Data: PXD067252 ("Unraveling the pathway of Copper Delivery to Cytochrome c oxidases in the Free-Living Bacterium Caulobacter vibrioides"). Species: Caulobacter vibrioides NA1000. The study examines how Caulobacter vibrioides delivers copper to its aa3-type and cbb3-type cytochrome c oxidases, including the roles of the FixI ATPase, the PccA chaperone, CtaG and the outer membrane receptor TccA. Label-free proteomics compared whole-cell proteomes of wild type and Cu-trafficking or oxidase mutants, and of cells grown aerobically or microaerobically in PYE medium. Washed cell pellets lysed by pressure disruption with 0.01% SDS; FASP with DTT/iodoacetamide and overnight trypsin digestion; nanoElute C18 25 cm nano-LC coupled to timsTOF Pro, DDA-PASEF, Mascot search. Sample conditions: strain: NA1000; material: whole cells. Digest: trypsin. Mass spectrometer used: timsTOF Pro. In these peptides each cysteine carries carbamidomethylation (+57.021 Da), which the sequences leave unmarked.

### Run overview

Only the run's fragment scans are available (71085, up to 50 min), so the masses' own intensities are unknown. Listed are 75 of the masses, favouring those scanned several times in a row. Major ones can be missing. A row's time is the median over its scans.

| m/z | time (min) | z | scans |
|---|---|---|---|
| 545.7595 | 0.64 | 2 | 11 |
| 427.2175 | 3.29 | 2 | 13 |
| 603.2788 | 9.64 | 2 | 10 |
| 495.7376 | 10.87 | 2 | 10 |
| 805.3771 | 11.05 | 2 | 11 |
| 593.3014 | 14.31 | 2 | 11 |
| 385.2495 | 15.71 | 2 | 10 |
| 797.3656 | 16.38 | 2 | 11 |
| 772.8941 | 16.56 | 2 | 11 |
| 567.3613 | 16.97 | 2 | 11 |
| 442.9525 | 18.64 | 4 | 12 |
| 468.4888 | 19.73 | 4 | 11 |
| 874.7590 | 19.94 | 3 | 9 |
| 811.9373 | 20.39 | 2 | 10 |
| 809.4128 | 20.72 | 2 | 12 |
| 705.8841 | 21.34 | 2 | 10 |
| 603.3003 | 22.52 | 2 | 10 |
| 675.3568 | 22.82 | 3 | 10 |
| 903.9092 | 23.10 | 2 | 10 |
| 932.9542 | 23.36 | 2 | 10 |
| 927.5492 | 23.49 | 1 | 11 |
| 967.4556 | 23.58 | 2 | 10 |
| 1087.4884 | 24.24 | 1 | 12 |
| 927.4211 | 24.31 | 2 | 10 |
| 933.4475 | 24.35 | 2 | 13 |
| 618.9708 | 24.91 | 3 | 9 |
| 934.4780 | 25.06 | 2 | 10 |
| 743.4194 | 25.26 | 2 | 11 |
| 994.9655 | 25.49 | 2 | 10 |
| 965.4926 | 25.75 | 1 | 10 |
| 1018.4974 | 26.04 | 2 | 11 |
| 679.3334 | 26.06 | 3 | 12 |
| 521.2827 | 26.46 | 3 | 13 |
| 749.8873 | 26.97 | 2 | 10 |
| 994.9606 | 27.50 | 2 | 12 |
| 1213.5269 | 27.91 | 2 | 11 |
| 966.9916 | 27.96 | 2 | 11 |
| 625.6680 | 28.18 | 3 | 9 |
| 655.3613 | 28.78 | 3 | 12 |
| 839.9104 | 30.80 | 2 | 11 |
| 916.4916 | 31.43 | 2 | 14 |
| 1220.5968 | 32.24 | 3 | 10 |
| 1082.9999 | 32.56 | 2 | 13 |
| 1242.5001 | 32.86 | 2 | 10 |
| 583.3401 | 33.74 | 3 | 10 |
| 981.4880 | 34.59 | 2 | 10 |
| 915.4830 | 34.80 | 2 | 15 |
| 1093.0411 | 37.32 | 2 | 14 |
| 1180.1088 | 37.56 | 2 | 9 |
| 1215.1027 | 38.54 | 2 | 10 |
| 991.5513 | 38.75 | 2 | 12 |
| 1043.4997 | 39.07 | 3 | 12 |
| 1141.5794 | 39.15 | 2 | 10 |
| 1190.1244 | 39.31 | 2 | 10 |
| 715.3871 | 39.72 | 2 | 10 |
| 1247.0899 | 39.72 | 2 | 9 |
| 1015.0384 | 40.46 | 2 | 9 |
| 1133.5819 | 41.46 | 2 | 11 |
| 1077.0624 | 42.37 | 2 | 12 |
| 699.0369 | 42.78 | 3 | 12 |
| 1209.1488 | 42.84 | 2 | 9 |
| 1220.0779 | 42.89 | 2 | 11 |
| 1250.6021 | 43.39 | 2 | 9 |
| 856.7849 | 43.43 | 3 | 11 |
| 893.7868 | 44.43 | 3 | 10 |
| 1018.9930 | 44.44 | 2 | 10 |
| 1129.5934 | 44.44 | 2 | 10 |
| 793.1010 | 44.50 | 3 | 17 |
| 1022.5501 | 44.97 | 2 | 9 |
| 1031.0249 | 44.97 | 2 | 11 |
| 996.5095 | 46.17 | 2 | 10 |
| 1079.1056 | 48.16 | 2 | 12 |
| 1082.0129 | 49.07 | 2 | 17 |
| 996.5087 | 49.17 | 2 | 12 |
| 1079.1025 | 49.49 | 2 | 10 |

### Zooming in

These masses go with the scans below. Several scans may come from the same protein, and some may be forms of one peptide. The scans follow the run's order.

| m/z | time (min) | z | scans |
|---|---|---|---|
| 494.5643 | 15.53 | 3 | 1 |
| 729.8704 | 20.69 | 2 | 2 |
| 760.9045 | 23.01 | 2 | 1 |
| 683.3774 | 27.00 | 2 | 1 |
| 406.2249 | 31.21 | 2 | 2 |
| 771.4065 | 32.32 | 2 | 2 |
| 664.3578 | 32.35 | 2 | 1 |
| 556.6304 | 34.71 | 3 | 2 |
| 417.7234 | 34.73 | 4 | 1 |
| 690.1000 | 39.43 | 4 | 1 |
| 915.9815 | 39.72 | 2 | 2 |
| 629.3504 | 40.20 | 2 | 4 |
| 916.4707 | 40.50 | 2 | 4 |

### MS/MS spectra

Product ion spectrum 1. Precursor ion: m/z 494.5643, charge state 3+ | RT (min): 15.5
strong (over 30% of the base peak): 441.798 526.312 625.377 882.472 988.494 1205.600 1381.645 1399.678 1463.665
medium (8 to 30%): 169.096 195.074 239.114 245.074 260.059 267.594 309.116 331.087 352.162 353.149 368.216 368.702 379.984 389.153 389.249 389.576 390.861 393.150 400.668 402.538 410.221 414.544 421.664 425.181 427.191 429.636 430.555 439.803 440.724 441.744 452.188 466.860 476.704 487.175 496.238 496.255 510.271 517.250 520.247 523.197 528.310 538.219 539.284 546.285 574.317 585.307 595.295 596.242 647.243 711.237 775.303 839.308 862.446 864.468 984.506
Fragment ions:
m/z 368.216: y6-H2O++
m/z 368.702: y6-NH3++
m/z 389.249: y3
m/z 402.538: y10+++
m/z 441.744: y7++
m/z 452.188: int(GHEQ)
m/z 510.271: y8++
m/z 526.312: y4
m/z 538.219: b9-H2O++
m/z 625.377: y5
m/z 711.237: b6-H2O
m/z 839.308: b7-H2O
m/z 864.468: y7-H2O
m/z 882.472: y7
m/z 1205.600: y10
Peptide: EM(+15.99)EGHEQVHLTR 99%

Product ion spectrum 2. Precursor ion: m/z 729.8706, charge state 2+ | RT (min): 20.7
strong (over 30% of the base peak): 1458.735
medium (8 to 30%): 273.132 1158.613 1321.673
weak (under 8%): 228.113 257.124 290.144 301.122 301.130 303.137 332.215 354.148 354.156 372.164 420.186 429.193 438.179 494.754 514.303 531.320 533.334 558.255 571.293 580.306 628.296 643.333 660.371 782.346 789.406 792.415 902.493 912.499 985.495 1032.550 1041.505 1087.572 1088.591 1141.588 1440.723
Fragment ions:
m/z 257.124: int(AGQ)
m/z 273.132: a2
m/z 290.144: y2
m/z 301.130: b2
m/z 354.156: b3-H2O
m/z 372.164: b3
m/z 420.186: int(YAGQ)
m/z 429.193: b4
m/z 514.303: y4-NH3
m/z 531.320: y4
m/z 571.293: y10-NH3++
m/z 643.333: y5-NH3
m/z 660.371: y5
m/z 782.346: b7-NH3
m/z 789.406: y6
m/z 902.493: y7
m/z 1041.505: b9
m/z 1087.572: y9
m/z 1141.588: y10-NH3
m/z 1158.613: y10
m/z 1321.673: y11
m/z 1458.735: parent
Peptide: HYAGQIEELKDR 99%

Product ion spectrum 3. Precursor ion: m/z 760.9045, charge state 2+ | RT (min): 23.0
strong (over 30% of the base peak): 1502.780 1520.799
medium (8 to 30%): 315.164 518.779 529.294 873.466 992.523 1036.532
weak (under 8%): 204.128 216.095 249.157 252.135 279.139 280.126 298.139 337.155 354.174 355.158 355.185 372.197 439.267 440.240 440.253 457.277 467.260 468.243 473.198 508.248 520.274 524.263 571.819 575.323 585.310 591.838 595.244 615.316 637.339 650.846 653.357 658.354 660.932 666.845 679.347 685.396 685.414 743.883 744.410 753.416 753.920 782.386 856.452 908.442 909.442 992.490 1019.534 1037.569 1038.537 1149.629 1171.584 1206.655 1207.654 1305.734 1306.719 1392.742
Fragment ions:
m/z 216.095: b2
m/z 298.139: b3-NH3
m/z 315.164: b3
m/z 354.174: b4-H2O
m/z 355.158: b4-NH3
m/z 467.260: b5-H2O
m/z 468.243: b5-NH3
m/z 508.248: int(YSTR)
m/z 518.779: y9++
m/z 529.294: y5
m/z 575.323: y10++
m/z 653.357: y12++
m/z 679.347: b13-NH3++
m/z 685.396: y6
m/z 856.452: y8-NH3
m/z 873.466: y8
m/z 992.523: b9
m/z 1019.534: y9-NH3
m/z 1036.532: y9
m/z 1149.629: y10
m/z 1206.655: y11
m/z 1207.654: y11 M+1
m/z 1305.734: y12
m/z 1392.742: y13
m/z 1520.799: parent
Peptide: QSVGIYSTRPVEGK 99%

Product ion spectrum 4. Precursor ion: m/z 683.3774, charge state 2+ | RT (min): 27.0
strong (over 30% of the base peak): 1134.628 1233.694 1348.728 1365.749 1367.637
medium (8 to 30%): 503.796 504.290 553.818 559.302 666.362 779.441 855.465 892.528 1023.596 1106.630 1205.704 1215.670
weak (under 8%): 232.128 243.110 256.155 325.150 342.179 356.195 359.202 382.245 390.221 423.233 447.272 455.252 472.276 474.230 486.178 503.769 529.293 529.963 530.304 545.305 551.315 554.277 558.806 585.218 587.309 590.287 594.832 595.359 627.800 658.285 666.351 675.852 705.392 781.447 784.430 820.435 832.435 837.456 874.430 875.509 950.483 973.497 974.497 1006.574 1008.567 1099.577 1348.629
Fragment ions:
m/z 232.128: y2
m/z 243.110: int(NQ)
m/z 342.179: y3-H2O
m/z 356.195: int(LNQ)
m/z 382.245: b4-H2O
m/z 390.221: b7++
m/z 474.230: y4
m/z 503.796: b9++
m/z 529.293: b5
m/z 558.806: b10-H2O++
m/z 559.302: b10-NH3++
m/z 587.309: y5
m/z 666.362: b6
m/z 779.441: b7
m/z 820.435: y7-NH3
m/z 837.456: y7
m/z 875.509: b8-NH3
m/z 892.528: b8
m/z 1006.574: b9
m/z 1106.630: a10
m/z 1134.628: b10
m/z 1205.704: a11
m/z 1215.670: b11-H2O
m/z 1233.694: b11
m/z 1365.749: parent
Peptide: KATVEHLLNQVN 99%

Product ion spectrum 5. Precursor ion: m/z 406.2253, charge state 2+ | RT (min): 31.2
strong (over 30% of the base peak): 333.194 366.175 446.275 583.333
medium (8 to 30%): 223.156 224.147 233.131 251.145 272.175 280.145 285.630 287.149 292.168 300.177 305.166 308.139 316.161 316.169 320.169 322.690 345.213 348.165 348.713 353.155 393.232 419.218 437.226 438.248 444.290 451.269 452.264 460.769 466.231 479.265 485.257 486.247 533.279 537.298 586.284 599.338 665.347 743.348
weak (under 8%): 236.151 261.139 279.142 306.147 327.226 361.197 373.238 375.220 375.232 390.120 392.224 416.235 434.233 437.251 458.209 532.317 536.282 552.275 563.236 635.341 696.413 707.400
Fragment ions:
m/z 292.168: y5++
m/z 316.161: y3-NH3
m/z 333.194: y3
m/z 348.165: b3-H2O
m/z 348.713: y6++
m/z 366.175: b3
m/z 446.275: y4
m/z 451.269: a4
m/z 479.265: b4
m/z 536.282: b5
m/z 583.333: y5
m/z 696.413: y6
Peptide: DLHLGTR 98%

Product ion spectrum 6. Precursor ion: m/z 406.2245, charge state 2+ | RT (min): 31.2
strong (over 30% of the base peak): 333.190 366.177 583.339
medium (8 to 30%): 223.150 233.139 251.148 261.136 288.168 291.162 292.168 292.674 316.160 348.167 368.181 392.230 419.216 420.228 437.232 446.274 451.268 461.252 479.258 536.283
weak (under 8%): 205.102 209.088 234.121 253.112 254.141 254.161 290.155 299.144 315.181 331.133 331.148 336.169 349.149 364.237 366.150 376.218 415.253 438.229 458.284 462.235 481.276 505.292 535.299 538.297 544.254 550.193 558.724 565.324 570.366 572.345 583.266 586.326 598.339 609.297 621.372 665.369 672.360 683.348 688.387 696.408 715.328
Same precursor as scan 5 and at about the same time. Recurring here: that scan's b3, b4, b5, y3, y4, y5, y5++ and y6.
Fragment ions:
m/z 251.148: int(LH)
m/z 292.168: y5++
m/z 315.181: y3-H2O
m/z 316.160: y3-NH3
m/z 333.190: y3
m/z 348.167: b3-H2O
m/z 364.237: int(LHL)
m/z 366.177: b3
m/z 446.274: y4
m/z 451.268: a4
m/z 461.252: b4-H2O
m/z 479.258: b4
m/z 536.283: b5
m/z 565.324: y5-H2O
m/z 583.339: y5
m/z 696.408: y6
Peptide: DLHLGTR 98%

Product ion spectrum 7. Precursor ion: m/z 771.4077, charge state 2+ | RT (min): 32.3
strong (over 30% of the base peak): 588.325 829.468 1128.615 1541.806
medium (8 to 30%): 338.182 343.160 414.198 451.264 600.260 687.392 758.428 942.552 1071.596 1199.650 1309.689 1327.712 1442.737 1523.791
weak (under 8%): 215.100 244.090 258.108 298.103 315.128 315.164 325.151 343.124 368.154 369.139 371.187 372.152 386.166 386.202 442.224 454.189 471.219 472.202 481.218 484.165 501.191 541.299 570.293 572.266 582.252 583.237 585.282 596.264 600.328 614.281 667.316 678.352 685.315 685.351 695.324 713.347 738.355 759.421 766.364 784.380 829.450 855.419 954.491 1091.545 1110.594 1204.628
Fragment ions:
m/z 215.100: b2
m/z 244.090: int(DQ)
m/z 258.108: int(AGE)
m/z 315.128: int(DQA)
m/z 315.164: a3
m/z 325.151: b3-H2O
m/z 338.182: y2
m/z 343.160: b3
m/z 372.152: int(DQAG)
m/z 386.166: int(QAGE)
m/z 386.202: a4
m/z 414.198: b4
m/z 451.264: y3
m/z 454.189: b5-NH3
m/z 471.219: b5
m/z 572.266: a6
m/z 582.252: b6-H2O
m/z 583.237: b6-NH3
m/z 588.325: y4
m/z 600.260: b6
m/z 600.328: y11++
m/z 685.351: a7
m/z 687.392: y5
m/z 713.347: b7
m/z 758.428: y6
m/z 766.364: b8-H2O
m/z 784.380: b8
m/z 829.468: y7
m/z 855.419: b9
m/z 942.552: y8
m/z 954.491: b10
m/z 1071.596: y9
m/z 1091.545: b11
m/z 1110.594: y10-H2O
m/z 1128.615: y10
m/z 1199.650: y11
m/z 1204.628: b12
m/z 1309.689: y12-H2O
m/z 1327.712: y12
m/z 1442.737: y13
m/z 1541.806: parent
Peptide: VDQAGELAAVHIYR 99%

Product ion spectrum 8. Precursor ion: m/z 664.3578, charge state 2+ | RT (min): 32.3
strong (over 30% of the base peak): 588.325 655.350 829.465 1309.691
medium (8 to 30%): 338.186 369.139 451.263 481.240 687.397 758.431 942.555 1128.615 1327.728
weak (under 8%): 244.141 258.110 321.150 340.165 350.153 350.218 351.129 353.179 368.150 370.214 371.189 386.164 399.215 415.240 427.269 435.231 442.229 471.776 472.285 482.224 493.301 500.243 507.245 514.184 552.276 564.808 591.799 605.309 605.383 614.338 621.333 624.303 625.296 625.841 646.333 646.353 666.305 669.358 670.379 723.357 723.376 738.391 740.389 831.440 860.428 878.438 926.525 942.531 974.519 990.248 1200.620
Compared with scan 7, this peptide measures about 214.10 Da lighter. Shared peaks include that scan's y2, y3, y4, y5, y6, y7, y8 and y10. Shifted by that mass: that scan's b6 to 386.164 (b4 here), b10 to 740.389 (b8 here).
Fragment ions:
m/z 258.110: int(AGE)
m/z 321.150: y2-NH3
m/z 338.186: y2
m/z 350.218: int(VHI)
m/z 368.150: b4-H2O
m/z 369.139: b4-NH3
m/z 371.189: int(AGEL)
m/z 386.164: b4
m/z 415.240: y7++
m/z 451.263: y3
m/z 471.776: y8++
m/z 481.240: b5-H2O
m/z 482.224: b5-NH3
m/z 552.276: b6-H2O
m/z 564.808: y10++
m/z 588.325: y4
m/z 624.303: b7-NH3
m/z 655.350: parent-H2O++
m/z 670.379: y5-NH3
m/z 687.397: y5
m/z 723.376: b8-NH3
m/z 740.389: b8
m/z 758.431: y6
m/z 829.465: y7
m/z 860.428: b9-NH3
m/z 942.555: y8
m/z 1128.615: y10
Peptide: QAGELAAVHIYR 99%

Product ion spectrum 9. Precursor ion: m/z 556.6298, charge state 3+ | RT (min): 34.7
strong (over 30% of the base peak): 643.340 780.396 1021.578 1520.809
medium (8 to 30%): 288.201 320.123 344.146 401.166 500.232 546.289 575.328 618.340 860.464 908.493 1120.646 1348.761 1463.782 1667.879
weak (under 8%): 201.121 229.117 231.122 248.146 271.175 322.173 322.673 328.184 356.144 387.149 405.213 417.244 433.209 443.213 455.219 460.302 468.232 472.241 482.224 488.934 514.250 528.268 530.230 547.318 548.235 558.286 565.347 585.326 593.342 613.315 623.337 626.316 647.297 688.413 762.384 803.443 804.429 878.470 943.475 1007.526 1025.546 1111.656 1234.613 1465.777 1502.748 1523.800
Fragment ions:
m/z 201.121: int(DI-CO)
m/z 229.117: int(DI)
m/z 271.175: y2-NH3
m/z 288.201: y2
m/z 320.123: b3
m/z 322.173: y5++
m/z 328.184: int(IDV)
m/z 344.146: int(DID)
m/z 356.144: int(PEE)
m/z 401.166: int(GDID)
m/z 405.213: a4
m/z 417.244: y3
m/z 433.209: b4
m/z 443.213: int(DIDV)
m/z 528.268: y4-H2O
m/z 530.230: b5-H2O
m/z 546.289: y4
m/z 548.235: b5
m/z 618.340: y10++
m/z 626.316: b11++
m/z 643.340: y5
m/z 647.297: b6
m/z 762.384: y6-H2O
m/z 780.396: y6
m/z 908.493: y7
m/z 1007.526: b9-H2O
m/z 1021.578: y8
m/z 1025.546: b9
m/z 1120.646: y9
m/z 1234.613: b11-NH3
m/z 1348.761: y11
m/z 1463.782: y12
m/z 1520.809: y13
m/z 1667.879: parent
Peptide: FGDIDVLKHPEELR 99%

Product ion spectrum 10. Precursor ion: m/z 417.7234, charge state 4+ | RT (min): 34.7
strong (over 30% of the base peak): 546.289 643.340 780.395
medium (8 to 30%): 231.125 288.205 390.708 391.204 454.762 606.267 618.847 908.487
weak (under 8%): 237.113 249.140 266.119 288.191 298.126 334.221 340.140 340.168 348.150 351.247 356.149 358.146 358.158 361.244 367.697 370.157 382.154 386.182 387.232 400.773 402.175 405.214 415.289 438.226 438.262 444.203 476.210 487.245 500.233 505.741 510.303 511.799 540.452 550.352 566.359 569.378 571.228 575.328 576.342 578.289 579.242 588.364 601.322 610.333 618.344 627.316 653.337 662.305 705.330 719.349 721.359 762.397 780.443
The same neutral mass as scan 9, at another charge and at about the same time. The peaks in common include that scan's y2, y4, y5, y6, y7 and y10++.
Fragment ions:
m/z 288.205: y2
m/z 390.708: y6++
m/z 546.289: y4
m/z 618.344: y10++
m/z 643.340: y5
m/z 762.397: y6-H2O
m/z 780.395: y6
m/z 908.487: y7
Peptide: FGDIDVLKHPEELR 90%

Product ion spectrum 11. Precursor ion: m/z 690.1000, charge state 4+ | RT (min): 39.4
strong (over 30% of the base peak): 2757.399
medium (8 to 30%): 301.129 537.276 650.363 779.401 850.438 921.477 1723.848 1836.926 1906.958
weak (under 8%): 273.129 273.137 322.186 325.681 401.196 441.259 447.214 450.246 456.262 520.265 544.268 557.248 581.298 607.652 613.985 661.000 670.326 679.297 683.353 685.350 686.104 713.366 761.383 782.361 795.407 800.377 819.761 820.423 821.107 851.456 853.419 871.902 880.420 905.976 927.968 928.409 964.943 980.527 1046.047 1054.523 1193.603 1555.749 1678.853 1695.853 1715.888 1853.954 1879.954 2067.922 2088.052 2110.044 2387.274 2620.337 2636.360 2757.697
Relative to scan 2, the neutral mass is about 1298.64 Da heavier. The peaks in common include scan 2's b2. Moved by the same mass: that scan's y6 to 2088.052 (y18 here), y11 to 2620.337 (y23 here).
Fragment ions:
m/z 273.137: a2
m/z 301.129: b2
m/z 322.186: y2
m/z 325.681: y5++
m/z 450.246: y3
m/z 537.276: y4
m/z 557.248: b5
m/z 650.363: y5
m/z 670.326: b6
m/z 761.383: y6-H2O
m/z 779.401: y6
m/z 819.761: y22+++
m/z 850.438: y7
m/z 853.419: b15-H2O++
m/z 921.477: y8
m/z 928.409: b8
m/z 1054.523: b19++
m/z 1193.603: y21++
m/z 1555.749: b13
m/z 1723.848: b15
m/z 1836.926: b16
m/z 2088.052: y18
m/z 2620.337: y23
m/z 2757.399: parent
Peptide: HYAGQIEELKDRDPALAAELSQFR 99%

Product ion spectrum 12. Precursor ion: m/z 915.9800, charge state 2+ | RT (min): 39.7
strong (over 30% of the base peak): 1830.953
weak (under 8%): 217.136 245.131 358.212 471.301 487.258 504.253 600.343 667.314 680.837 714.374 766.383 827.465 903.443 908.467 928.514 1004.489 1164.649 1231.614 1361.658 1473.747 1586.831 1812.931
Fragment ions:
m/z 217.136: a2
m/z 245.131: b2
m/z 358.212: b3
m/z 471.301: b4
m/z 504.253: y5
m/z 600.343: b5
m/z 667.314: y6
m/z 680.837: y12++
m/z 714.374: b6
m/z 766.383: y7
m/z 827.465: b7
m/z 903.443: y8
m/z 928.514: b8
m/z 1004.489: y9
m/z 1164.649: b10
m/z 1231.614: y11
m/z 1473.747: y13
m/z 1586.831: y14
m/z 1830.953: parent
Peptide: MLIIENLTHVYGNGTR 99%

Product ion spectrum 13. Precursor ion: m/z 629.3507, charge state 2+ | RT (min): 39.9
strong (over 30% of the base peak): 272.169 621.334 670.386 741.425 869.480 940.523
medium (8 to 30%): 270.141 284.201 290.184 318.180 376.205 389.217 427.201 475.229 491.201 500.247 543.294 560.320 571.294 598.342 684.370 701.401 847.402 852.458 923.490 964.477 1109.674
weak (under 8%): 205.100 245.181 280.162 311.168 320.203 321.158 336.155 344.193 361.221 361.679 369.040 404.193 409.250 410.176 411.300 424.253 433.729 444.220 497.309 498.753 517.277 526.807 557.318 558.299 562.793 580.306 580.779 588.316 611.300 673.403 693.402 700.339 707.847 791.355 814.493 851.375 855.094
Fragment ions:
m/z 205.100: b2
m/z 272.169: y2
m/z 290.184: a3
m/z 318.180: b3
m/z 361.221: a4
m/z 389.217: b4
m/z 427.201: y4-NH3
m/z 444.220: y4
m/z 500.247: b5-NH3
m/z 517.277: b5
m/z 560.320: a6
m/z 571.294: b6-NH3
m/z 588.316: b6
m/z 670.386: y6
m/z 673.403: a7
m/z 684.370: b7-NH3
m/z 701.401: b7
m/z 741.425: y7
m/z 814.493: b8
m/z 852.458: y8-NH3
m/z 869.480: y8
m/z 923.490: y9-NH3
m/z 940.523: y9
Peptide: FGIAQALIGDPR 99%

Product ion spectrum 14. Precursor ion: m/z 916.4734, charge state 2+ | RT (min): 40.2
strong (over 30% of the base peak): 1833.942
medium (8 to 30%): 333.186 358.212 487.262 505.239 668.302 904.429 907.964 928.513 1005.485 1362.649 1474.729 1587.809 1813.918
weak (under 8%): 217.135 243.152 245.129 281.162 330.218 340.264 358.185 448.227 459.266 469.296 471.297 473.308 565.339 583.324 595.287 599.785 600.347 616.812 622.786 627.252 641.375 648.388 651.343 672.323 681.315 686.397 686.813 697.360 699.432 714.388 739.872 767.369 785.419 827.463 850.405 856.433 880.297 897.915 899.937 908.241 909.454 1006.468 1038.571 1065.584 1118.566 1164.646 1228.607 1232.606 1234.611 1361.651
Relative to scan 12, the neutral mass is about 0.99 Da heavier. The peaks in common include that scan's b2, b3, b4, b5, b6, b7, b8 and b10. Moved by the same mass: scan 12's y5 to 505.239, y6 to 668.302, y7 to 767.369, y8 to 904.429, y9 to 1005.485.
Fragment ions:
m/z 217.135: a2
m/z 245.129: b2
m/z 330.218: a3
m/z 333.186: y3
m/z 358.212: b3
m/z 471.297: b4
m/z 505.239: y5
m/z 600.347: b5
m/z 616.812: y11++
m/z 668.302: y6
m/z 672.323: y12-H2O++
m/z 681.315: y12++
m/z 686.397: a6
m/z 697.360: b6-NH3
m/z 714.388: b6
m/z 767.369: y7
m/z 785.419: y14-H2O++
m/z 827.463: b7
m/z 904.429: y8
m/z 907.964: parent-NH3++
m/z 928.513: b8
m/z 1005.485: y9
m/z 1065.584: b9
m/z 1118.566: y10
m/z 1164.646: b10
m/z 1232.606: y11
m/z 1361.651: y12
m/z 1474.729: y13
m/z 1587.809: y14
Peptide: MLIIENLTHVYGN(+0.98)GTR 98%

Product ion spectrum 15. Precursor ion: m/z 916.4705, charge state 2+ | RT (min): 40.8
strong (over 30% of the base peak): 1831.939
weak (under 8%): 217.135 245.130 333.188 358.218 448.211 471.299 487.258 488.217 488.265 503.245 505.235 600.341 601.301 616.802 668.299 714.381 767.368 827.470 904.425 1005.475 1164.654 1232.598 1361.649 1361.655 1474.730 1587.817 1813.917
The same precursor as scan 14. The peaks in common include that scan's y7, y8, y9, y11, y11++, y12, y13 and y14.
Fragment ions:
m/z 217.135: a2
m/z 245.130: b2
m/z 333.188: y3
m/z 358.218: b3
m/z 448.211: y4
m/z 471.299: b4
m/z 488.217: y5-NH3
m/z 503.245: y9++
m/z 505.235: y5
m/z 600.341: b5
m/z 616.802: y11++
m/z 668.299: y6
m/z 714.381: b6
m/z 767.368: y7
m/z 827.470: b7
m/z 904.425: y8
m/z 1005.475: y9
m/z 1164.654: b10
m/z 1232.598: y11
m/z 1361.649: y12
m/z 1474.730: y13
m/z 1587.817: y14
m/z 1831.939: parent
Peptide: MLIIENLTHVYGN(+0.98)GTR 99%

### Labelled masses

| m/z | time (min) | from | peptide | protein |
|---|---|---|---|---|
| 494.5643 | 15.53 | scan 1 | EM(+15.99)EGHEQVHLTR | coq7 |
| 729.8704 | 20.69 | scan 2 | HYAGQIEELKDR | coq7 |
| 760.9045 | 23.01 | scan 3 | QSVGIYSTRPVEGK | Acetyl-coenzyme A synthetase (A0A0H3C820) |
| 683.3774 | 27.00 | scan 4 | KATVEHLLNQVN | ABC transporter ATP-binding protein (A0A0H3CDR3) |
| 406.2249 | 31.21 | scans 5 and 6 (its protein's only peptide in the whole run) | DLHLGTR | UDP-2,3-diacylglucosamine hydrolase (A0A0H3CDB5) (rests on one peptide) |
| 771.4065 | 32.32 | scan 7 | VDQAGELAAVHIYR | coq7 |
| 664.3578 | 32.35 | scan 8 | QAGELAAVHIYR | coq7 |
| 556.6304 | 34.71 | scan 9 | FGDIDVLKHPEELR | ABC transporter ATP-binding protein (A0A0H3CDR3) |
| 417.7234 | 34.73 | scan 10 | FGDIDVLKHPEELR | ABC transporter ATP-binding protein (A0A0H3CDR3) |
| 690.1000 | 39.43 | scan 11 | HYAGQIEELKDRDPALAAELSQFR | coq7 |
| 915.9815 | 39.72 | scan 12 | MLIIENLTHVYGNGTR | ABC transporter ATP-binding protein (A0A0H3CDR3) |
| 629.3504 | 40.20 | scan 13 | FGIAQALIGDPR | ABC transporter ATP-binding protein (A0A0H3CDR3) |
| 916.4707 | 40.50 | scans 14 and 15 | MLIIENLTHVYGN(+0.98)GTR | ABC transporter ATP-binding protein (A0A0H3CDR3) |

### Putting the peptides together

- Scans 1, 2, 7, 8 and 11: 5 peptides of 3-demethoxyubiquinol 3-hydroxylase (coq7, A0A0H3C8N7). These scans cover residues 24-37, 58-69 and 121-144 of its 186 residues.
- Scans 4, 9, 10, 12, 13, 14 and 15: 4 peptides of ABC transporter ATP-binding protein (CCNA_03681, A0A0H3CDR3). These scans cover residues 1-16, 60-73, 111-122 and 142-153 of its 294 residues.